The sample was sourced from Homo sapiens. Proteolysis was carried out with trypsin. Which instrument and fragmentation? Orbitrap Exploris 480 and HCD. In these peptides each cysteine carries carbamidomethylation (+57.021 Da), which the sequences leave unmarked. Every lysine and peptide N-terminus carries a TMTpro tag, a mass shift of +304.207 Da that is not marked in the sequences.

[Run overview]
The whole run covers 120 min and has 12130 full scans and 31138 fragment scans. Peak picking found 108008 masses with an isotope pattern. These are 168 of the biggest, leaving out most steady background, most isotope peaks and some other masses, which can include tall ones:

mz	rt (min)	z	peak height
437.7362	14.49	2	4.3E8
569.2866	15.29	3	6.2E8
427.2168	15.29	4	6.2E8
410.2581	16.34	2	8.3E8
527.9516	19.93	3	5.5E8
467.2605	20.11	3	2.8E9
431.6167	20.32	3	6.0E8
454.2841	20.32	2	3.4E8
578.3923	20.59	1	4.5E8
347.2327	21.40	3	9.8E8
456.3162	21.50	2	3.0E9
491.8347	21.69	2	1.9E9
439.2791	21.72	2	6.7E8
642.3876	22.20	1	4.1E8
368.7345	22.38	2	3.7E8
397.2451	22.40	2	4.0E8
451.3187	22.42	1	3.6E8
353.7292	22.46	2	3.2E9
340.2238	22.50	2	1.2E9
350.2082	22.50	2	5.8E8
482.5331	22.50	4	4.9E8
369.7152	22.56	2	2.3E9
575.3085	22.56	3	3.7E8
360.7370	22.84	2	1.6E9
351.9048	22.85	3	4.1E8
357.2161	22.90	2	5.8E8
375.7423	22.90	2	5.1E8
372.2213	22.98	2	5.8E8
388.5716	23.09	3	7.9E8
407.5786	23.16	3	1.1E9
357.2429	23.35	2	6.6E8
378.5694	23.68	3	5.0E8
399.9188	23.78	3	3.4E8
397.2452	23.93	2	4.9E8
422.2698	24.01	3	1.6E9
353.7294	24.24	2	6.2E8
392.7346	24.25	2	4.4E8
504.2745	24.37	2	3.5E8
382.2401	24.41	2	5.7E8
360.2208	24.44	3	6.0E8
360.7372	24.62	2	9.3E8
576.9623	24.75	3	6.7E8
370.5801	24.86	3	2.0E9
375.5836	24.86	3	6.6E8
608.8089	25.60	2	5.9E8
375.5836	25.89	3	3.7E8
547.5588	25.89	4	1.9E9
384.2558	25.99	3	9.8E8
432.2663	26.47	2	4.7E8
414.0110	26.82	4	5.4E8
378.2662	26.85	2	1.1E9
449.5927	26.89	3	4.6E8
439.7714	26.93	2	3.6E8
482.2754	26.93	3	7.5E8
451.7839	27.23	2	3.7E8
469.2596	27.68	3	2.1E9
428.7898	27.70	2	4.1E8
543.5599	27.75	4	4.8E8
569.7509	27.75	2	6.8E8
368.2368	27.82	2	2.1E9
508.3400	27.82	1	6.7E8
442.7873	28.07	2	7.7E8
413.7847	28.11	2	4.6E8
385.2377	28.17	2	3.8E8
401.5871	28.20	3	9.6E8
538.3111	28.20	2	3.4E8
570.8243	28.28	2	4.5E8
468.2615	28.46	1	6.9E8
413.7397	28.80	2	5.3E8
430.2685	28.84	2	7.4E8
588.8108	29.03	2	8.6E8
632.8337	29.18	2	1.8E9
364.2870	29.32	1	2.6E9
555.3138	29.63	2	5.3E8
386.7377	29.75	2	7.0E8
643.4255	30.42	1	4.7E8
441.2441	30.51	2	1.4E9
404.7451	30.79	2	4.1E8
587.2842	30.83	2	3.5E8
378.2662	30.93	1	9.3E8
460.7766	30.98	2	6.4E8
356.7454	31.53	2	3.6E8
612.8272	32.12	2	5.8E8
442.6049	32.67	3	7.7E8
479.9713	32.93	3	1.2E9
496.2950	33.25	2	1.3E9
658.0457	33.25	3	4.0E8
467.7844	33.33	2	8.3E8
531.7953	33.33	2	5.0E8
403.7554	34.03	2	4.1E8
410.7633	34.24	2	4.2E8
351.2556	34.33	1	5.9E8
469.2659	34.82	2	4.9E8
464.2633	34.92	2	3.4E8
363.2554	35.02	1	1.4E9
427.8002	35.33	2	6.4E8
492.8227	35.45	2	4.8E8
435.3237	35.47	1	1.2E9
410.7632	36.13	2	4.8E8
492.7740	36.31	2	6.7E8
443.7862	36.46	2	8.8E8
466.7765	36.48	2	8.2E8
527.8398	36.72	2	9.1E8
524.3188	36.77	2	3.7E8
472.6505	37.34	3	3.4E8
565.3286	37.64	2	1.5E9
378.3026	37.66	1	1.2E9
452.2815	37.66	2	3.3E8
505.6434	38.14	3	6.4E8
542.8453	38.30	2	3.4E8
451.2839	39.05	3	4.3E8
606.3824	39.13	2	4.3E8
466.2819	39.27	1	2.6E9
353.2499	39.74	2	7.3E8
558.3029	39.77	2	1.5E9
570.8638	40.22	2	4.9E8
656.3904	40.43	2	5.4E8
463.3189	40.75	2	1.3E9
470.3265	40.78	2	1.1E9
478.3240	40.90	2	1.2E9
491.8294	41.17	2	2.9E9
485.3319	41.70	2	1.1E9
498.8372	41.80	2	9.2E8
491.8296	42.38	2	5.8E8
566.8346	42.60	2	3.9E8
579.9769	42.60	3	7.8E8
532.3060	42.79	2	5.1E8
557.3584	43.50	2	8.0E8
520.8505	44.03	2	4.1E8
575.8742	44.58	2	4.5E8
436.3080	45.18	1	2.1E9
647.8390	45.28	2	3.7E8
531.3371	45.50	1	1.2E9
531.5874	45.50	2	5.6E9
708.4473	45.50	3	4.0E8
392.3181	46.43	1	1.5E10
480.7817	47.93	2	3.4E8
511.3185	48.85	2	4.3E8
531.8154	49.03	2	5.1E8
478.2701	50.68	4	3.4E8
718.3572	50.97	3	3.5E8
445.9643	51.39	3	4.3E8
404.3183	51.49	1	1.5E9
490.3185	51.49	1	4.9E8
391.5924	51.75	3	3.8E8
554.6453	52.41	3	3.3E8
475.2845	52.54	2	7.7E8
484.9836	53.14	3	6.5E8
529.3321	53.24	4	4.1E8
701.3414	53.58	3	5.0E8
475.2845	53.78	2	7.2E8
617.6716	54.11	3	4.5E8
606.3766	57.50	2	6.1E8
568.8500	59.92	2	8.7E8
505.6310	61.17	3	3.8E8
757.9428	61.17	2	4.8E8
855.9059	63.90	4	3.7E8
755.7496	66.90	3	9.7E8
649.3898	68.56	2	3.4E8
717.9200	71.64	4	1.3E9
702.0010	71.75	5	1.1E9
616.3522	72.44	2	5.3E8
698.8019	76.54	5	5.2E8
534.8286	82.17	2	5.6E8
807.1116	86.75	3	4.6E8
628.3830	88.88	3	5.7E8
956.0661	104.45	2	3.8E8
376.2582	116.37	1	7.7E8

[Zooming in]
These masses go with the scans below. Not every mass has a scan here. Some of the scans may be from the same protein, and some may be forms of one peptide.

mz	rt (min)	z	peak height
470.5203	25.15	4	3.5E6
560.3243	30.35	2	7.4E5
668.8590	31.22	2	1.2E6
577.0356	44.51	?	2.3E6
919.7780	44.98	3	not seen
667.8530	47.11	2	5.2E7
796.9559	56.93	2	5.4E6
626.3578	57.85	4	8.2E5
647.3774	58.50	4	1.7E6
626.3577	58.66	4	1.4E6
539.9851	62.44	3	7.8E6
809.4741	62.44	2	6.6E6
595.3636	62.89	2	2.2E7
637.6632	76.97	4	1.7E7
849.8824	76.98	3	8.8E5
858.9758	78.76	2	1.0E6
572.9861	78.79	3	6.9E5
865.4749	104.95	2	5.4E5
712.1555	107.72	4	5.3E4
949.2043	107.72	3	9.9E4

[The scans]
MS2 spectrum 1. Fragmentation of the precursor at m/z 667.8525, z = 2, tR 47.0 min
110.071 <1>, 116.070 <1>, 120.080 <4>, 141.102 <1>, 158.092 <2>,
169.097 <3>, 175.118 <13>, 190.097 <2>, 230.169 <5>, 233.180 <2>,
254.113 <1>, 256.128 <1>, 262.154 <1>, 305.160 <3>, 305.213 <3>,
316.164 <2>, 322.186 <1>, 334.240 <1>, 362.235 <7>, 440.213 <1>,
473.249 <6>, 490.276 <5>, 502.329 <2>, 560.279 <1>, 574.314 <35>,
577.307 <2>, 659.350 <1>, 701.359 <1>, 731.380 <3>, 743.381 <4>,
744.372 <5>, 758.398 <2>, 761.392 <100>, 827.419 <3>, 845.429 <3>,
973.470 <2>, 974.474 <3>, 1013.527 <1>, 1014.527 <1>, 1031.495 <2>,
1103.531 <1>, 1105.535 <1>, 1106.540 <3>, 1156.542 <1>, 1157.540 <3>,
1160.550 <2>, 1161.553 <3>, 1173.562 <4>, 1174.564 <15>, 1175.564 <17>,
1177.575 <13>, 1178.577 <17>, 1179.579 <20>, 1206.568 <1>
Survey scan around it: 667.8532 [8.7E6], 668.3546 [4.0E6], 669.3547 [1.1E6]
Suggested sequence: GPDPSSPAFR (very strong, 99%)
What each peak is: 120.080: F immonium, 141.102: internal PA-CO, 158.092: y1-NH3, 169.097: internal PA, 175.118: y1, 256.128: internal SPA, 305.160: y2-NH3, 305.213: intact tag, 316.164: internal PAF, 322.186: y2, 334.240: a1, 362.235: b1, 440.213: internal PSSPA, 473.249: y4-NH3, 490.276: y4, 560.279: y5-NH3, 574.314: b3, 577.307: y5, 743.381: y7-H2O, 744.372: y7-NH3, 758.398: b5, 761.392: y7, 827.419: b6-H2O, 845.429: b6, 973.470: y9, 1013.527: b8, 1014.527: b8 M+1

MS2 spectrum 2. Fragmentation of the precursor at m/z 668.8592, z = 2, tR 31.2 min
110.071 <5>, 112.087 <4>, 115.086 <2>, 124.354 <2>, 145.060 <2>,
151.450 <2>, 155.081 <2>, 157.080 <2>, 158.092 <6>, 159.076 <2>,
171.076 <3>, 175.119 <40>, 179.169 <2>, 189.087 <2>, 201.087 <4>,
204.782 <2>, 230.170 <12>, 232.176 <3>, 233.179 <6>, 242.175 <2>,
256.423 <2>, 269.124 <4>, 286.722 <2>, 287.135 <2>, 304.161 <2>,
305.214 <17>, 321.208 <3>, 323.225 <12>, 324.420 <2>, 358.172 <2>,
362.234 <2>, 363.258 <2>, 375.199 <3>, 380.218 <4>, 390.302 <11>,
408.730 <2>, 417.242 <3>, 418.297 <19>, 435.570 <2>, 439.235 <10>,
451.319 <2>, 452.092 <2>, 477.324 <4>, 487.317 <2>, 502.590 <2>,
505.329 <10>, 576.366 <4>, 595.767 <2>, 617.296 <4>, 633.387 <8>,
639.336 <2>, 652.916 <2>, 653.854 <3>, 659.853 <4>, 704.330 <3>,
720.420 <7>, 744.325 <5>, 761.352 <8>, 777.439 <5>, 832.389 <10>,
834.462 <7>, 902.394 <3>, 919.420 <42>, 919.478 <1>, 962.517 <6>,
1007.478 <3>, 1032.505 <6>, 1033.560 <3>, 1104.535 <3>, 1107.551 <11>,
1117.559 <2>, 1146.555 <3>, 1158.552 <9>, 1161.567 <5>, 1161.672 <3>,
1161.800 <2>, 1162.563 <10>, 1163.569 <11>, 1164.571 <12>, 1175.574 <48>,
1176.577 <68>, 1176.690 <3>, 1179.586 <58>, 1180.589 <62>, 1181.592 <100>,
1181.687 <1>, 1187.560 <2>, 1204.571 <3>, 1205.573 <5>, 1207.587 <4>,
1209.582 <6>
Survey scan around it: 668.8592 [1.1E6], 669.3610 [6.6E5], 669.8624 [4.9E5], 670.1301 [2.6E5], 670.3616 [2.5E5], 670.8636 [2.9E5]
Suggested sequence: ISAGSGGQAER (very strong, 99%)
What each peak is: 112.087: R-NH3 immonium, 158.092: y1-NH3, 175.119: y1, 287.135: y2-NH3, 304.161: y2, 305.214: intact tag, 358.172: y3-NH3, 375.199: y3, 390.302: a1, 418.297: b1, 487.317: b2-H2O, 505.329: b2, 576.366: b3, 617.296: y6, 633.387: b4, 659.853: precursor-H2O++, 704.330: y7, 720.420: b5, 744.325: y8-NH3, 761.352: y8, 777.439: b6, 832.389: y9, 834.462: b7, 902.394: y10-NH3, 919.420: y10, 962.517: b8, 1033.560: b9

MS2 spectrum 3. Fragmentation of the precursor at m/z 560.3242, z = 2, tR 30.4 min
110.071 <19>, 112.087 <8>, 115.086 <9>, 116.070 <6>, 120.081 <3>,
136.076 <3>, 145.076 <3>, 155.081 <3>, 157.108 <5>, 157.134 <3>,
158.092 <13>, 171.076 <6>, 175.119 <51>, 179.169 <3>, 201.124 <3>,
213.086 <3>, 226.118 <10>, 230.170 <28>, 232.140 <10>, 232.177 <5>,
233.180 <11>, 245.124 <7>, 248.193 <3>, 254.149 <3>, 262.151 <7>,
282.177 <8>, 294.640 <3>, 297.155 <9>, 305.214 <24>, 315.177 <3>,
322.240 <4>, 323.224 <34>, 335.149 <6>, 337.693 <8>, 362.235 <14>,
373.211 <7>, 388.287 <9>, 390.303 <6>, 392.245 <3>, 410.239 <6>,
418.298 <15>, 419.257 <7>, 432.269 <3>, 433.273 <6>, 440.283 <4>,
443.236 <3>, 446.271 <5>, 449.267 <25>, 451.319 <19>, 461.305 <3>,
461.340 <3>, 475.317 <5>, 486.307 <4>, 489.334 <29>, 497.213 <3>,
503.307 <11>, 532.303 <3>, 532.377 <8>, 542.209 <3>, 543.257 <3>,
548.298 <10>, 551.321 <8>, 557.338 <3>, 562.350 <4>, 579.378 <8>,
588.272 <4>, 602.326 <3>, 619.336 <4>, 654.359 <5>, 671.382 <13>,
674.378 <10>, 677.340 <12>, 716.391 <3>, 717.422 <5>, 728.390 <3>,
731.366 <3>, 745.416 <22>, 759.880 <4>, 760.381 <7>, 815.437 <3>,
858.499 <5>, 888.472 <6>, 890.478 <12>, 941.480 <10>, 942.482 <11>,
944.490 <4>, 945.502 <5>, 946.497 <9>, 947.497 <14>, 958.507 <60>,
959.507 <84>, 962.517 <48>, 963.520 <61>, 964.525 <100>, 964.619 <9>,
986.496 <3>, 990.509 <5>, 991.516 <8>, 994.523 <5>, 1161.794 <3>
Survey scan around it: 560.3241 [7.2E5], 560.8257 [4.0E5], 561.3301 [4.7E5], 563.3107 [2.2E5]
Suggested sequence: GSPQAISR (very strong, 98%)
What each peak is: 112.087: R-NH3 immonium, 157.108: y1-H2O, 158.092: y1-NH3, 175.119: y1, 245.124: y2-NH3, 262.151: y2, 305.214: intact tag, 362.235: b1, 446.271: y4, 449.267: b2, 551.321: precursor-H2O++, 654.359: y6-NH3, 671.382: y6, 674.378: b4, 717.422: a5, 728.390: b5-NH3, 745.416: b5, 858.499: b6

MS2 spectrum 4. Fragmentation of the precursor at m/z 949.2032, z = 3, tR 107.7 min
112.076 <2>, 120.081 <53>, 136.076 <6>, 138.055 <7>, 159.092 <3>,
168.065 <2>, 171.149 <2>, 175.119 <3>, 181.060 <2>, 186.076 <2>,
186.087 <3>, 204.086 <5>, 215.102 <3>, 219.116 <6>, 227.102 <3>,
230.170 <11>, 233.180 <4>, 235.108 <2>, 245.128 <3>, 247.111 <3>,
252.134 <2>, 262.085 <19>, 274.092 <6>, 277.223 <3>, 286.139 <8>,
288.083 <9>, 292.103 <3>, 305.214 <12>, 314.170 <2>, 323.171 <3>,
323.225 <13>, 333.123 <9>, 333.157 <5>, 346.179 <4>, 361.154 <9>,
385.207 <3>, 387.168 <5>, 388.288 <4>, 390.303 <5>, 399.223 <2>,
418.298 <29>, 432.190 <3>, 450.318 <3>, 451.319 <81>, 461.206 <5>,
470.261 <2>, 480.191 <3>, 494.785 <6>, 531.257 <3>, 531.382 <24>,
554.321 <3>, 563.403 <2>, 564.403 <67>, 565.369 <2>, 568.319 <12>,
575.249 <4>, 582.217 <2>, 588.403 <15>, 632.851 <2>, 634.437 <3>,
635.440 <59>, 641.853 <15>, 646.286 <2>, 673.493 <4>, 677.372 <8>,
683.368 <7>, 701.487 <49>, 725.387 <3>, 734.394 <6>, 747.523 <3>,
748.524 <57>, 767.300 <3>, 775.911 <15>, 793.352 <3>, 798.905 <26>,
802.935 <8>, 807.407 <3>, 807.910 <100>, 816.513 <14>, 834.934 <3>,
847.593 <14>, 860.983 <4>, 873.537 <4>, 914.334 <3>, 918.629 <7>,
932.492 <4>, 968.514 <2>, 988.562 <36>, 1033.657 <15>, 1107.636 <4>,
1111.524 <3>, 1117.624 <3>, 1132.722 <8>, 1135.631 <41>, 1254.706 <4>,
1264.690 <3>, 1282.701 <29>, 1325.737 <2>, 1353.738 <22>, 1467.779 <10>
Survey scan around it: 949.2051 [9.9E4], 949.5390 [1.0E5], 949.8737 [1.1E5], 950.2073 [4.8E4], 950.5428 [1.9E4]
Suggested sequence: IIGIN[Deamidated]GDFFANM[Oxidation]VVDAVLAIK (very strong, 99%)
What each peak is: 120.081: F immonium, 186.087: internal AN, 215.102: internal VD, 219.116: internal M[Oxidation]V-CO, 247.111: internal M[Oxidation]V, 262.085: internal NM[Oxidation], 286.139: internal GIN[Deamidated], 288.083: internal N[Deamidated]GD, 305.214: intact tag, 314.170: internal VVD, 333.123: internal ANM[Oxidation], 333.157: internal FAN, 346.179: internal M[Oxidation]VV, 361.154: internal NM[Oxidation]V, 385.207: internal VVDA, 390.303: a1, 399.223: internal IGIN[Deamidated], 418.298: b1, 432.190: internal ANM[Oxidation]V, 451.319: y1, 461.206: internal M[Oxidation]VVD, 480.191: internal FANM[Oxidation], 531.382: b2, 564.403: y2, 588.403: b3, 635.440: y3, 673.493: a4, 701.487: b4, 748.524: y4, 816.513: b5, 847.593: y5, 873.537: b6, 918.629: y6, 988.562: b7, 1033.657: y7, 1107.636: a8, 1117.624: b8-H2O, 1132.722: y8, 1135.631: b8, 1254.706: a9, 1264.690: b9-H2O, 1282.701: b9, 1325.737: a10, 1353.738: b10, 1467.779: b11

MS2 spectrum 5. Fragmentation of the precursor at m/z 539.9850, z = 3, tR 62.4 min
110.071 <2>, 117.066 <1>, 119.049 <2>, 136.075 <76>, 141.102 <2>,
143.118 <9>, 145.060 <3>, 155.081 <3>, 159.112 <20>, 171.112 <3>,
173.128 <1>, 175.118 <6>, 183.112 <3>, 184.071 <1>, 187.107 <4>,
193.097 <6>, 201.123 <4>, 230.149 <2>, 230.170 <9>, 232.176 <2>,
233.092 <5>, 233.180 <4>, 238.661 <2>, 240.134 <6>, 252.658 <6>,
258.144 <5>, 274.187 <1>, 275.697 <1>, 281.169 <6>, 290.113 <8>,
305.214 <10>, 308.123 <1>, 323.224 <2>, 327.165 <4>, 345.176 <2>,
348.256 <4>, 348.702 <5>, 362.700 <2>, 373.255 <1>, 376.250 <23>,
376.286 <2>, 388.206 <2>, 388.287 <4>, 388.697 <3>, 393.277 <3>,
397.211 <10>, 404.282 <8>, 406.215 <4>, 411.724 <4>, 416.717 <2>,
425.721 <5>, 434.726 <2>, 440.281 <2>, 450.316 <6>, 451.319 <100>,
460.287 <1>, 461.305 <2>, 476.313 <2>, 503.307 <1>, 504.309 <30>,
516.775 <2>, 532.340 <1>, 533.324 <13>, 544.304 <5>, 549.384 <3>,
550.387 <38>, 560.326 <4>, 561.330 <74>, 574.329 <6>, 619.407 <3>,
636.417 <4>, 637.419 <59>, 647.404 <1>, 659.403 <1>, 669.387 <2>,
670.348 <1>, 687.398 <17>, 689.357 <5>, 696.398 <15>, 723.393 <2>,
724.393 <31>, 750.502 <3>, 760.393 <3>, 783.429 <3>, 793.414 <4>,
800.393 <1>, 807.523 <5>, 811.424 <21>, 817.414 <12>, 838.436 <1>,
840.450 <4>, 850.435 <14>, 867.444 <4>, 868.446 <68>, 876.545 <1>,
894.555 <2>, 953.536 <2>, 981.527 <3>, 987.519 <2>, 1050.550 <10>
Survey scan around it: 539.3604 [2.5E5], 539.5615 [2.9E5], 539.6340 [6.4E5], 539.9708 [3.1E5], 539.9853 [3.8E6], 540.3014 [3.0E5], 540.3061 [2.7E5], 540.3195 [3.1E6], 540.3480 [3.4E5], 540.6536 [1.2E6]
Suggested sequence: AQGYSGLSVK (very strong, 99%)
What each peak is: 117.066: internal SG-CO, 136.075: Y immonium, 143.118: internal GL-CO, 145.060: internal SG, 159.112: internal SV-CO, 171.112: internal GL, 173.128: internal LS-CO, 183.112: internal LS-H2O, 187.107: internal SV, 201.123: internal LS, 240.134: internal SGL-H2O, 258.144: internal SGL, 275.697: y2++, 290.113: internal GYS-H2O, 305.214: intact tag, 308.123: internal GYS, 345.176: internal SGLS, 348.256: a1, 376.250: b1, 451.319: y1, 476.313: a2, 504.309: b2, 544.304: b3-NH3, 550.387: y2, 561.330: b3, 619.407: y3-H2O, 637.419: y3, 696.398: a4, 724.393: b4, 750.502: y4, 783.429: a5, 793.414: b5-H2O, 807.523: y5, 811.424: b5, 840.450: a6, 850.435: b6-H2O, 868.446: b6, 876.545: y6-H2O, 894.555: y6, 953.536: a7, 981.527: b7, 1050.550: b8-H2O

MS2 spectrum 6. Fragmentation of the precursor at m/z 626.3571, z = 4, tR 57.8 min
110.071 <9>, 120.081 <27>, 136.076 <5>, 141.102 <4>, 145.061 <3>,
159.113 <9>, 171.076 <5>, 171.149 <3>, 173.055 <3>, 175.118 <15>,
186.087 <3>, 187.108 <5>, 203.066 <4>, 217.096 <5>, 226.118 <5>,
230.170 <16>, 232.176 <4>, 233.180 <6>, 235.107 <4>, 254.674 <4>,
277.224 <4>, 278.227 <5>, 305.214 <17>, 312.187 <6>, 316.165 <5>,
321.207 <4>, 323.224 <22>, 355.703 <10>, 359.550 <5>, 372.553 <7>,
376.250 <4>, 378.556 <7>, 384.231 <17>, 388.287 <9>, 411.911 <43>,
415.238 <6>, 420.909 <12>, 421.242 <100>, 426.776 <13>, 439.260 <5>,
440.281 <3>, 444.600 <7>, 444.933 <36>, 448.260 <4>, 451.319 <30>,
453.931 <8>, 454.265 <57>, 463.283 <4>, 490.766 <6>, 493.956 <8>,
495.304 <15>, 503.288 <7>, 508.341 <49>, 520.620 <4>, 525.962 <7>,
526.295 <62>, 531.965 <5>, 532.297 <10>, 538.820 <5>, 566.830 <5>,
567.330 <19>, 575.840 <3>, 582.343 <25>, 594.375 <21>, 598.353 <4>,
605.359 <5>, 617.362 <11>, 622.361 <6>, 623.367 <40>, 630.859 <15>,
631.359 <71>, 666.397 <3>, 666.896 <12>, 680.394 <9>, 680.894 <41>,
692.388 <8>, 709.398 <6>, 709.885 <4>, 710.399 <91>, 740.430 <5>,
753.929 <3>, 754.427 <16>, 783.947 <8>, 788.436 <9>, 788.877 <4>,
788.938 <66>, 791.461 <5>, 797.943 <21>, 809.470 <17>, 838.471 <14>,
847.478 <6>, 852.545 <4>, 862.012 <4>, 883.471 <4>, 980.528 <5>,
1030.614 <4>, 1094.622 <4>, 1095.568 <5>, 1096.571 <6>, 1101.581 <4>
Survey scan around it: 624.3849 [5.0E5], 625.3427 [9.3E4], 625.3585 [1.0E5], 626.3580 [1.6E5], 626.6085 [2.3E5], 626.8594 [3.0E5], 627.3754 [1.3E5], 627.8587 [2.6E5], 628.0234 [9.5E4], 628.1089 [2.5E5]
Suggested sequence: KDHSGQVFSVVSN[Deamidated]GK (very strong, 99%)
What each peak is: 110.071: H immonium, 120.081: F immonium, 145.061: internal SG, 159.113: internal SV-CO, 173.055: internal N[Deamidated]G, 186.087: internal GQ, 187.108: internal SV, 203.066: internal SN[Deamidated], 217.096: internal FS-H2O, 235.107: internal FS, 254.674: y2++, 305.214: intact tag, 312.187: y3++, 355.703: y4++, 359.550: b4+++, 378.556: b5+++, 421.242: b6+++, 426.776: b2++, 451.319: y1, 454.265: b7+++, 495.304: b3++, 503.288: b8+++, 508.341: y2, 532.297: b9+++, 538.820: b4++, 567.330: b5++, 605.359: y3-H2O, 623.367: y3, 631.359: b6++, 680.894: b7++, 692.388: y4-H2O, 710.399: y4, 754.427: b8++, 788.938: b9-H2O++, 791.461: y5-H2O, 797.943: b9++, 809.470: y5, 838.471: b10-H2O++, 847.478: b10++, 852.545: b2

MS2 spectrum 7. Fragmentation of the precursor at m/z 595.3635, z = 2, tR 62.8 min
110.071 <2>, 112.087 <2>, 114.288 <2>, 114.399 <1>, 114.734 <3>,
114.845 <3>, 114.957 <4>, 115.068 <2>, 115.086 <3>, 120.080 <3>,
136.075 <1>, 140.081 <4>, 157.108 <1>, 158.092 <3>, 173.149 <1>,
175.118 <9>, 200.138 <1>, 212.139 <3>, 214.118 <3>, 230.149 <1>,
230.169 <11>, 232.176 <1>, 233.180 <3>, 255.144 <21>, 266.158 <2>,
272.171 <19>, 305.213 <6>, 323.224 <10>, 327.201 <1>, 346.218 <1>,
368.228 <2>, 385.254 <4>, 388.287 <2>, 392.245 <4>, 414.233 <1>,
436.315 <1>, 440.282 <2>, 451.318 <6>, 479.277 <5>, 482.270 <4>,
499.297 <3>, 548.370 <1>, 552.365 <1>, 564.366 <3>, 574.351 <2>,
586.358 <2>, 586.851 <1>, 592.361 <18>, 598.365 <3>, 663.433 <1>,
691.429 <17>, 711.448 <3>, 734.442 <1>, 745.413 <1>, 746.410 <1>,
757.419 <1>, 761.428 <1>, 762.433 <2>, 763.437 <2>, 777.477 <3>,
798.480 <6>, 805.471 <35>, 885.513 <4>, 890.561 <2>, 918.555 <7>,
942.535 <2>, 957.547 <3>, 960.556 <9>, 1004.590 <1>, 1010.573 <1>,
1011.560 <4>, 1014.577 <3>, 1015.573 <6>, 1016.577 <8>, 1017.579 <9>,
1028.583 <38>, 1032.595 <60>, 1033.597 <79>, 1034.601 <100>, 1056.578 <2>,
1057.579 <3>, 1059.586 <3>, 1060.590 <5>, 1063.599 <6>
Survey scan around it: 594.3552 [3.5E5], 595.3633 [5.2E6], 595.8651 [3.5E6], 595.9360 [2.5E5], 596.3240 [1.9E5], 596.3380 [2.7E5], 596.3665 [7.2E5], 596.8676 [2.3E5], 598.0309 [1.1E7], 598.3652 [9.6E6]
Suggested sequence: SSLVNIPR (very strong, 99%)
What each peak is: 112.087: R-NH3 immonium, 157.108: y1-H2O, 158.092: y1-NH3, 175.118: y1, 255.144: y2-NH3, 272.171: y2, 305.213: intact tag, 327.201: internal LVN, 368.228: y3-NH3, 385.254: y3, 392.245: b1, 414.233: internal SLVN, 440.282: internal LVNI, 479.277: b2, 482.270: y4-NH3, 499.297: y4, 564.366: a3, 574.351: b3-H2O, 586.358: precursor-H2O++, 586.851: precursor-NH3++, 592.361: b3, 598.365: y5, 663.433: a4, 691.429: b4, 711.448: y6, 777.477: a5, 798.480: y7, 805.471: b5, 890.561: a6, 918.555: b6

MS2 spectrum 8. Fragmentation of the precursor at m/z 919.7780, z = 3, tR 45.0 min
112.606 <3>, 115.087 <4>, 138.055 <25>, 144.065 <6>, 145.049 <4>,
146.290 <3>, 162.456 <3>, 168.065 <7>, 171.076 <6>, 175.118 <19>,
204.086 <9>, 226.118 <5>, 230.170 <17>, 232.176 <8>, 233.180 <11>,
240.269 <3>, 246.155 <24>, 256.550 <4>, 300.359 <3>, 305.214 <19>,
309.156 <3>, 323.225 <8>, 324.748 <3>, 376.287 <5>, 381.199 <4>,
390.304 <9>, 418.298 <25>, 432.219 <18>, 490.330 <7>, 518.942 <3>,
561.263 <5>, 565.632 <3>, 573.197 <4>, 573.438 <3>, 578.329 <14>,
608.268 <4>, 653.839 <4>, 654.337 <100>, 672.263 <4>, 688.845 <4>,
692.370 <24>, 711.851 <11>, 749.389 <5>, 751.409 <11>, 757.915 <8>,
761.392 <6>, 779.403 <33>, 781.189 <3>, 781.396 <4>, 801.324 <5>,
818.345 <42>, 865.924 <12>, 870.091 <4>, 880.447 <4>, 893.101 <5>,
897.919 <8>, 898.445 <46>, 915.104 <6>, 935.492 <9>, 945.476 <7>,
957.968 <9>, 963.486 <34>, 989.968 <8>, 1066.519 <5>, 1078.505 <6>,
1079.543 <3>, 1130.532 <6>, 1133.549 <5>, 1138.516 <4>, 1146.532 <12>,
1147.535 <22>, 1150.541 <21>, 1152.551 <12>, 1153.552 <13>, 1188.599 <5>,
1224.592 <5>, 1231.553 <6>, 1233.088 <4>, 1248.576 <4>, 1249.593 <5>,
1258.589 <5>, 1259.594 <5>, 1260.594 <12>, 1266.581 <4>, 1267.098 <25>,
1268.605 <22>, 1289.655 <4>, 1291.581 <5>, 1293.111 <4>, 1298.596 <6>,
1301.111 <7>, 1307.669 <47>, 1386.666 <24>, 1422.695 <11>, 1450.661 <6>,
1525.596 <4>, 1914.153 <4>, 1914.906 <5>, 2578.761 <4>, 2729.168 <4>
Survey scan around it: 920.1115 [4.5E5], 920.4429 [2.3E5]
Suggested sequence: LCNSPSPQM[Oxidation]N[Deamidated]GKPCEGEAR (strong, 95%)
What each peak is: 175.118: y1, 226.118: internal PQ, 246.155: y2, 305.214: intact tag, 390.304: a1, 418.298: b1, 432.219: y4, 490.330: internal GK, 561.263: y5, 573.197: internal PCEGE, 578.329: b2, 654.337: y9++, 672.263: internal PSPQM[Oxidation]N[Deamidated], 692.370: b3, 711.851: y10++, 751.409: a4, 761.392: b4-H2O, 779.403: b4, 801.324: y7-NH3, 818.345: y7, 865.924: y13-CH4SO++, 897.919: y13++, 898.445: precursor-CH4SO+++, 935.492: a6, 945.476: b6-H2O, 957.968: y15-CH4SO++, 963.486: b6, 989.968: y15++, 1188.599: b8, 1289.655: y9-H2O, 1307.669: y9, 1386.666: b10-CH4SO, 1422.695: y10, 1450.661: b10

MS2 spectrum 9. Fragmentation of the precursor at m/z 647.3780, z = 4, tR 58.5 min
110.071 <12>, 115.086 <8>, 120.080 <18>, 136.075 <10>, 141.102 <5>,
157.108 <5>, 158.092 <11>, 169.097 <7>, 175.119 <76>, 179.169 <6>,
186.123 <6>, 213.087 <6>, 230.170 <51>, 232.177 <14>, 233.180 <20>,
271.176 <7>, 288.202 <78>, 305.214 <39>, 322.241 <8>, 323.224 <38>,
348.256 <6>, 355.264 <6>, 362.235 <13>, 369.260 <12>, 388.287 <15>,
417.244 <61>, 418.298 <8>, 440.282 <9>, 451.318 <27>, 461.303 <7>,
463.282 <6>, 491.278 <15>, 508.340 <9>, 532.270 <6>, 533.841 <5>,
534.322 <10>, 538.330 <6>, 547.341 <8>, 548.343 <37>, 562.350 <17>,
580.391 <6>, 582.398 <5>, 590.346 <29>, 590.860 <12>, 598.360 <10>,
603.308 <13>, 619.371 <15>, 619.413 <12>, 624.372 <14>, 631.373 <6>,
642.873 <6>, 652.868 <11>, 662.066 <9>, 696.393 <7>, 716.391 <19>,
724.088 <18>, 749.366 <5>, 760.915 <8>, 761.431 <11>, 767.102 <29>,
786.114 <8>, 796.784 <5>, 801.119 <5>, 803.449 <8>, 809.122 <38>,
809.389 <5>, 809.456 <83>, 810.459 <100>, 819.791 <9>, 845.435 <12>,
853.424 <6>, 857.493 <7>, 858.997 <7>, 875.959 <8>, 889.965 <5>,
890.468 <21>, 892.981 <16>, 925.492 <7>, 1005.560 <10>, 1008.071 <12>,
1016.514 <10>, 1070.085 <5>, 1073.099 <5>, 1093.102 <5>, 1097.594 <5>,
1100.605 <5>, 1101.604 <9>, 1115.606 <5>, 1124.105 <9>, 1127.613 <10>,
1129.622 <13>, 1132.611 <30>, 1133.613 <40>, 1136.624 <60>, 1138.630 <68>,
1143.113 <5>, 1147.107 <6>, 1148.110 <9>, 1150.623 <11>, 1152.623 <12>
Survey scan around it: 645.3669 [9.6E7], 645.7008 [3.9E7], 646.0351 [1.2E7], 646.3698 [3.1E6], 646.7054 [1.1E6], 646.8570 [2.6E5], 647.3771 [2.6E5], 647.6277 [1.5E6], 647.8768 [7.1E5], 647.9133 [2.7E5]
Suggested sequence: KVTEENKELAN[Deamidated]ELR (very strong, 99%)
What each peak is: 157.108: y1-H2O, 158.092: y1-NH3, 175.119: y1, 271.176: y2-NH3, 288.202: y2, 305.214: intact tag, 369.260: b1++, 417.244: y3, 532.270: y4, 533.841: b4++, 598.360: b5++, 603.308: y5, 624.372: b8+++, 642.873: precursor-H2O++++, 662.066: b9+++, 696.393: y9++, 716.391: y6, 724.088: b11+++, 760.915: y10++, 767.102: b12+++, 845.435: y7, 875.959: y12++, 925.492: y13++

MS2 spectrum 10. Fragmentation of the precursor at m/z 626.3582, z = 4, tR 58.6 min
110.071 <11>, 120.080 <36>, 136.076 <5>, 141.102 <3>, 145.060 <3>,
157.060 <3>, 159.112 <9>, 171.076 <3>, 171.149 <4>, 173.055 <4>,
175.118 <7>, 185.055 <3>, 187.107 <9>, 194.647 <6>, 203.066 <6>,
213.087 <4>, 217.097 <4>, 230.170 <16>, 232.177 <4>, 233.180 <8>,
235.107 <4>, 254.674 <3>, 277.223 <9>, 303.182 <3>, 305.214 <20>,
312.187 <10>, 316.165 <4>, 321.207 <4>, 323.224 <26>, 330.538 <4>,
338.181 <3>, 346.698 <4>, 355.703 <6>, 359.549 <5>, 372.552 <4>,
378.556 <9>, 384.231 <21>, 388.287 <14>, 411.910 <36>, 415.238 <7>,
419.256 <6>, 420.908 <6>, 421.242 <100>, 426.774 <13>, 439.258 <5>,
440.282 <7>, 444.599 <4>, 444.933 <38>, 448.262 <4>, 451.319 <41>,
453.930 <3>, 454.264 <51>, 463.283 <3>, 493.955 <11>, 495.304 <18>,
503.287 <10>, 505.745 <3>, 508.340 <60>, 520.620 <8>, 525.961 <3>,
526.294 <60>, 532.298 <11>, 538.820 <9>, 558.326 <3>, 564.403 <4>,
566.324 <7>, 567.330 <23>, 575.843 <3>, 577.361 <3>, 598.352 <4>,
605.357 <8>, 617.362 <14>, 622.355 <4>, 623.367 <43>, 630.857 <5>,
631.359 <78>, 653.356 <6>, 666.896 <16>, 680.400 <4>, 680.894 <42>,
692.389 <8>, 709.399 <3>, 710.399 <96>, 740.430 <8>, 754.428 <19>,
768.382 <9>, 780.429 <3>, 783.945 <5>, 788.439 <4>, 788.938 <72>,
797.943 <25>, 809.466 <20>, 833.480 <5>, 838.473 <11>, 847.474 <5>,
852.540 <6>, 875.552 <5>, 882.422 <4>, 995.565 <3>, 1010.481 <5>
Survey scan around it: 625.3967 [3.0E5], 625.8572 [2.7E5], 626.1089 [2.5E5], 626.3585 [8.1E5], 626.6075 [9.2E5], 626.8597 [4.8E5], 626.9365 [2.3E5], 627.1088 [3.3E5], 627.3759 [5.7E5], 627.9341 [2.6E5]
The same precursor as scan 6. Shared peaks include that scan's y1, y2, y2++, y3, y3++, y4, y4++ and y5.
Suggested sequence: KDHSGQVFSVVSN[Deamidated]GK (very strong, 99%)
What each peak is: 110.071: H immonium, 120.080: F immonium, 145.060: internal SG, 159.112: internal SV-CO, 173.055: internal N[Deamidated]G, 185.055: internal SN[Deamidated]-H2O, 187.107: internal SV, 203.066: internal SN[Deamidated], 217.097: internal FS-H2O, 235.107: internal FS, 254.674: y2++, 305.214: intact tag, 312.187: y3++, 330.538: b3+++, 346.698: y4-H2O++, 355.703: y4++, 359.549: b4+++, 378.556: b5+++, 421.242: b6+++, 426.774: b2++, 451.319: y1, 454.264: b7+++, 495.304: b3++, 503.287: b8+++, 508.340: y2, 532.298: b9+++, 538.820: b4++, 558.326: b5-H2O++, 567.330: b5++, 605.357: y3-H2O, 622.355: b6-H2O++, 623.367: y3, 631.359: b6++, 680.894: b7++, 692.389: y4-H2O, 710.399: y4, 754.428: b8++, 788.938: b9-H2O++, 797.943: b9++, 809.466: y5, 838.473: b10-H2O++, 847.474: b10++, 852.540: b2, 995.565: y7

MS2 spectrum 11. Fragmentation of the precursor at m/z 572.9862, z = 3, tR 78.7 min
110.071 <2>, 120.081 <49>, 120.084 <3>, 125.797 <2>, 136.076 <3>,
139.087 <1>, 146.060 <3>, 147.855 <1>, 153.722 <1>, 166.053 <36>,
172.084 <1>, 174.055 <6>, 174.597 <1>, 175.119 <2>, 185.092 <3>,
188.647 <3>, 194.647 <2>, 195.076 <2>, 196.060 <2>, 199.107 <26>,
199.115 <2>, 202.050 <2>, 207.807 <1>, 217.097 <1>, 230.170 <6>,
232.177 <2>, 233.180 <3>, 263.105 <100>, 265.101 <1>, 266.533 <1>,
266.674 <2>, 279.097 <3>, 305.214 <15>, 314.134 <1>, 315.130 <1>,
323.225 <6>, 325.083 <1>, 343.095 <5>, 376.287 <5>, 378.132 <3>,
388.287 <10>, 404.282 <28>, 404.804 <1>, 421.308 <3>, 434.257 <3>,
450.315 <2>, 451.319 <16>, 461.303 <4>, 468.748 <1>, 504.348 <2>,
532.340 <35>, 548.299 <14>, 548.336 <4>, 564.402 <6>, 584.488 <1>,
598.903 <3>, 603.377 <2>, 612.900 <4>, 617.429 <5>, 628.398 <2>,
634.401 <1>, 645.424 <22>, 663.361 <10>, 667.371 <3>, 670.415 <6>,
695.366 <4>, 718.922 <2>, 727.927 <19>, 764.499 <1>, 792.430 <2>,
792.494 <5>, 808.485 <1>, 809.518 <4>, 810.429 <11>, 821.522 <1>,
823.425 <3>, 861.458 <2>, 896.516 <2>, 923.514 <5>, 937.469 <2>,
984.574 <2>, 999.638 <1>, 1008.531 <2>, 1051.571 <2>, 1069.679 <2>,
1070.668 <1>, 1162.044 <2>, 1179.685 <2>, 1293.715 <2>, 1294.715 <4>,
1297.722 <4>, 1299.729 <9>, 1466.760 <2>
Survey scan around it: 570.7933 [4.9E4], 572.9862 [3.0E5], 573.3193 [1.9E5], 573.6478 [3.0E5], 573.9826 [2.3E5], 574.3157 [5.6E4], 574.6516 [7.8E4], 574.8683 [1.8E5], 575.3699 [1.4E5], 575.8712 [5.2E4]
Suggested sequence: VQLFKDDPM[Oxidation] (very strong, 99%)
What each peak is: 120.081: F immonium, 166.053: y1, 199.107: y2-CH4SO, 263.105: y2, 305.214: intact tag, 314.134: y3-CH4SO, 376.287: a1, 378.132: y3, 404.282: b1, 504.348: a2, 532.340: b2, 548.336: internal KD, 612.900: b5++, 617.429: a3, 628.398: b3-NH3, 645.424: b3, 663.361: internal KDD, 670.415: b6++, 718.922: b7-H2O++, 727.927: b7++, 764.499: a4, 792.494: b4, 808.485: internal LFKD, 810.429: internal FKDD, 821.522: internal QLFK, 861.458: y5-CH4SO, 1008.531: y6-CH4SO

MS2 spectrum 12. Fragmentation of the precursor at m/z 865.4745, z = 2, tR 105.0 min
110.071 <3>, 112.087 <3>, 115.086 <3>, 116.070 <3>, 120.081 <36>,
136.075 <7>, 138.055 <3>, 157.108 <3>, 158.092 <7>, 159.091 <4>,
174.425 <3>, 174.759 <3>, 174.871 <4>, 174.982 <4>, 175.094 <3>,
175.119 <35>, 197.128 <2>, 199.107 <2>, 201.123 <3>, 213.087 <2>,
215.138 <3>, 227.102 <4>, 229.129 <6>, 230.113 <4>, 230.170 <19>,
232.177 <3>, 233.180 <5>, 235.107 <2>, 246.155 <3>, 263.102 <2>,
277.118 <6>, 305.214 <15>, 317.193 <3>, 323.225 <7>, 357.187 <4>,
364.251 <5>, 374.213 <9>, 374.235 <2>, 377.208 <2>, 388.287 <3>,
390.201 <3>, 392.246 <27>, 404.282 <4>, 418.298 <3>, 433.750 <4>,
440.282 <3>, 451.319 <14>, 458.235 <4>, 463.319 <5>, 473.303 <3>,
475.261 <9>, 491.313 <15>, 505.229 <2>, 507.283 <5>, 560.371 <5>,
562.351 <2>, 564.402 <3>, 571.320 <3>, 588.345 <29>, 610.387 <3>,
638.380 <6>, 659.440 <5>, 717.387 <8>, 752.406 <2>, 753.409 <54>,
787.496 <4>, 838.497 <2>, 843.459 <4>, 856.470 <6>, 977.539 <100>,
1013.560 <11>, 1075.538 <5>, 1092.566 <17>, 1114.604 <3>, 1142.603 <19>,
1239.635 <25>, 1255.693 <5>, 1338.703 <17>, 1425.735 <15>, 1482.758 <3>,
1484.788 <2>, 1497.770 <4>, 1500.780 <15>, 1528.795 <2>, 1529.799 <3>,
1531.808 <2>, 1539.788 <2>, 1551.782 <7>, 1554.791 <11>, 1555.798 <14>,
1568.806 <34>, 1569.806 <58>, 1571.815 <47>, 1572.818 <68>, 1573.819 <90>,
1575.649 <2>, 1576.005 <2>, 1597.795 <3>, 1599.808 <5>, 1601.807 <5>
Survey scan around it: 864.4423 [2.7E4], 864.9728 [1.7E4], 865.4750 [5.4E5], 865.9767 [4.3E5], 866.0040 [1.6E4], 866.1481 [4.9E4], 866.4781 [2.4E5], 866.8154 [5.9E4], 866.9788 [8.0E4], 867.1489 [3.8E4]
Suggested sequence: SVFDIFELTGAAR (very strong, 99%)
What each peak is: 112.087: R-NH3 immonium, 120.081: F immonium, 157.108: y1-H2O, 158.092: y1-NH3, 175.119: y1, 197.128: internal LT-H2O, 215.138: internal LT, 229.129: y2-NH3, 230.113: internal TGA, 235.107: internal FD-CO, 246.155: y2, 263.102: internal FD, 277.118: internal FE, 305.214: intact tag, 317.193: y3, 357.187: y4-NH3, 364.251: a1, 374.213: y4, 390.201: internal IFE, 392.246: b1, 458.235: y5-NH3, 463.319: a2, 473.303: b2-H2O, 475.261: y5, 491.313: b2, 505.229: internal DIFE, 571.320: y6-NH3, 588.345: y6, 610.387: a3, 638.380: b3, 717.387: y7, 753.409: b4, 856.470: precursor-H2O++, 977.539: y9, 1013.560: b6, 1075.538: y10-NH3, 1092.566: y10, 1114.604: a7, 1142.603: b7, 1239.635: y11, 1255.693: b8, 1338.703: y12, 1484.788: b11

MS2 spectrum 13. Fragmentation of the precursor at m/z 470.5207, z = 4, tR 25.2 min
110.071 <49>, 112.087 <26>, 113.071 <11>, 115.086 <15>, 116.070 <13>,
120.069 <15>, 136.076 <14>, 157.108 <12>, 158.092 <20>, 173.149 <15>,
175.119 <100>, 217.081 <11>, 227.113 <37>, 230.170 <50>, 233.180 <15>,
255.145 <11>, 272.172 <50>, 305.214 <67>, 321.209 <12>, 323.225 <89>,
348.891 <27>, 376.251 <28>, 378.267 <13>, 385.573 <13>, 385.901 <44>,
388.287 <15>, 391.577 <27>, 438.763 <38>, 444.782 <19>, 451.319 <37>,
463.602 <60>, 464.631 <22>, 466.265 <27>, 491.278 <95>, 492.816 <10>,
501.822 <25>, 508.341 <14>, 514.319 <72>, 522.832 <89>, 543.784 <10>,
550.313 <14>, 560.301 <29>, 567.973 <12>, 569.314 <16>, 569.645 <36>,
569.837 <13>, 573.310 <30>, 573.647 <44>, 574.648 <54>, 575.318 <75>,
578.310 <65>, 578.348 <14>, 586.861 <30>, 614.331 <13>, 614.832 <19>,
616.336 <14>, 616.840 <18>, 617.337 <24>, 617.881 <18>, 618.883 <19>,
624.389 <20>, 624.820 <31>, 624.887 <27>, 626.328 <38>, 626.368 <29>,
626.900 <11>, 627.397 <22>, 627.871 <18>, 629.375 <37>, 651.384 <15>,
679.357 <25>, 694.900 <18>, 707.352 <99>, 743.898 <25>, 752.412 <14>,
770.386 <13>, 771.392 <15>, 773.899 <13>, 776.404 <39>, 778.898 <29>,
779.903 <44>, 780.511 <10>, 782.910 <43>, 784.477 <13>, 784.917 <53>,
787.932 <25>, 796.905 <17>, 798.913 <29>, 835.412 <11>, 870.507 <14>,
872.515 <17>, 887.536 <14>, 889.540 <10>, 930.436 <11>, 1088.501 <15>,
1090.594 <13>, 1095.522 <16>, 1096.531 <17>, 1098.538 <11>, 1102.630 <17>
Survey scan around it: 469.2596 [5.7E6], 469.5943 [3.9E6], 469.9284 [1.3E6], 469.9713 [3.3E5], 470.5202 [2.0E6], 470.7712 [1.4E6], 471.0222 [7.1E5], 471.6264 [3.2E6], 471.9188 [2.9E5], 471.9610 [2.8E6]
Suggested sequence: ADSEQPSKRPR (very strong, 99%)
What each peak is: 112.087: R-NH3 immonium, 157.108: y1-H2O, 158.092: y1-NH3, 175.119: y1, 255.145: y2-NH3, 272.172: y2, 305.214: intact tag, 348.891: y6+++, 376.251: b1, 391.577: y7+++, 463.602: y9+++, 466.265: precursor-NH3++++, 491.278: b2, 514.319: y6-NH3++, 522.832: y6++, 550.313: a3, 560.301: b3-H2O, 578.310: b3, 578.348: y7-NH3++, 586.861: y7++, 651.384: y8++, 679.357: a4, 694.900: y9++, 707.352: b4, 743.898: y10-NH3++, 752.412: y10++, 835.412: b5

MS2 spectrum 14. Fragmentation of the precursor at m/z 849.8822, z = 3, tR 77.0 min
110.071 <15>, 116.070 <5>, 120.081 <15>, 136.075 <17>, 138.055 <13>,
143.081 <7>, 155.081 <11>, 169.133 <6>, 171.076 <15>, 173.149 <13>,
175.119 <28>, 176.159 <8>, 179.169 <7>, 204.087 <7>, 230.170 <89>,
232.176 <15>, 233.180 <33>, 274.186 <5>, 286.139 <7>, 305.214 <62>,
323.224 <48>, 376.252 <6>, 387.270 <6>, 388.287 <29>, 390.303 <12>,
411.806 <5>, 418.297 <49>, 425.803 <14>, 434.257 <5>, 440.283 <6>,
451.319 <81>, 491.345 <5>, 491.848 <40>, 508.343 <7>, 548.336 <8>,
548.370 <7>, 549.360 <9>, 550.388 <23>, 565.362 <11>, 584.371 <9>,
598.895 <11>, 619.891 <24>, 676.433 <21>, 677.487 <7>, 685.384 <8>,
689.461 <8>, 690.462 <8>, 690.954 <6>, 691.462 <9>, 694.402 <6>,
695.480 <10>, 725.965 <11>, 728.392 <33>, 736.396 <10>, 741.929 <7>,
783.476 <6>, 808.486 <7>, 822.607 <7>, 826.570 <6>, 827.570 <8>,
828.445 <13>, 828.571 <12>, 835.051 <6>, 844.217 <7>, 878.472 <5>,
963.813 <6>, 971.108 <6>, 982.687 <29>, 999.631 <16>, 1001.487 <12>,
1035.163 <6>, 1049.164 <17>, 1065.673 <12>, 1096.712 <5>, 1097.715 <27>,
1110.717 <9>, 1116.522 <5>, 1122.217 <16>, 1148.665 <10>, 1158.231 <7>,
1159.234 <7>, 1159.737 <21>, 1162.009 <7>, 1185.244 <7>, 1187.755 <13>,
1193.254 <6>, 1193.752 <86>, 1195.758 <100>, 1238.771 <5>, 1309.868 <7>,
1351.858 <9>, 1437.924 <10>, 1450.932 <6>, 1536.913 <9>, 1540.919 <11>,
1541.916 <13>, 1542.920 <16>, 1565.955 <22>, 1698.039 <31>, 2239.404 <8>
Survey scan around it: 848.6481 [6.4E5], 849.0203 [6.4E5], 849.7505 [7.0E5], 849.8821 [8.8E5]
Suggested sequence: LKPYGALVDKVK (very strong, 99%)
What each peak is: 136.075: Y immonium, 305.214: intact tag, 390.303: a1, 418.297: b1, 425.803: b2++, 451.319: y1, 491.848: y3++, 549.360: y4++, 550.388: y2, 584.371: b5++, 598.895: y5++, 619.891: b6++, 676.433: b7++, 690.954: y7++, 691.462: y7++ M+1, 725.965: b8++, 783.476: b9++, 822.607: a2, 982.687: y3, 999.631: b10++, 1049.164: b11++, 1065.673: y11++, 1097.715: y4, 1110.717: b4, 1238.771: b6, 1309.868: y6, 1351.858: b7, 1437.924: y8, 1450.932: b8, 1565.955: b9, 1698.039: y10

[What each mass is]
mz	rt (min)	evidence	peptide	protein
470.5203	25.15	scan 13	ADSEQPSKRPR	SAMHD1
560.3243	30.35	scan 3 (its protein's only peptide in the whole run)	GSPQAISR	AHCTF1 (rests on one peptide)
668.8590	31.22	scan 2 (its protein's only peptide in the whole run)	ISAGSGGQAER	APOL3 (rests on one peptide)
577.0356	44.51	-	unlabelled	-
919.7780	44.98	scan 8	LCNSPSPQM[Oxidation]N[Deamidated]GKPCEGEAR	THBS1
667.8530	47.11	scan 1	GPDPSSPAFR	THBS1
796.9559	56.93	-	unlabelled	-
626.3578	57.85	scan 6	KDHSGQVFSVVSN[Deamidated]GK	THBS1
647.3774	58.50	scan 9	KVTEENKELAN[Deamidated]ELR	THBS1
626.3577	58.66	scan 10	KDHSGQVFSVVSN[Deamidated]GK	THBS1
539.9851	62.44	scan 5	AQGYSGLSVK	THBS1
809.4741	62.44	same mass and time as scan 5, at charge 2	AQGYSGLSVK	THBS1
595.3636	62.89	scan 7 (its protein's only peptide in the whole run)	SSLVNIPR	FRZB (rests on one peptide)
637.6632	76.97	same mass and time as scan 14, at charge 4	LKPYGALVDKVK	COL6A1
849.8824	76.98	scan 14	LKPYGALVDKVK	COL6A1
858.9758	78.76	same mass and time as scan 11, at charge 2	VQLFKDDPM[Oxidation]	SAMHD1
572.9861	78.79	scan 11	VQLFKDDPM[Oxidation]	SAMHD1
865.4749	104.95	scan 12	SVFDIFELTGAAR	THBS1
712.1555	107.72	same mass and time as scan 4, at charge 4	IIGIN[Deamidated]GDFFANM[Oxidation]VVDAVLAIK	TCP1
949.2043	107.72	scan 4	IIGIN[Deamidated]GDFFANM[Oxidation]VVDAVLAIK	TCP1

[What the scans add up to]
- Scans 1, 5, 6, 8, 9, 10 and 12: 6 peptides of Thrombospondin-1 (THBS1, P07996). These scans cover residues 29-41, 51-60, 110-124, 300-313, 461-479 and 1055-1064 of its 1170 residues.
- Scans 11 and 13: 2 peptides of Deoxynucleoside triphosphate triphosphohydrolase SAMHD1 (SAMHD1, Q9Y3Z3). These scans cover residues 4-14 and 618-626 of its 626 residues.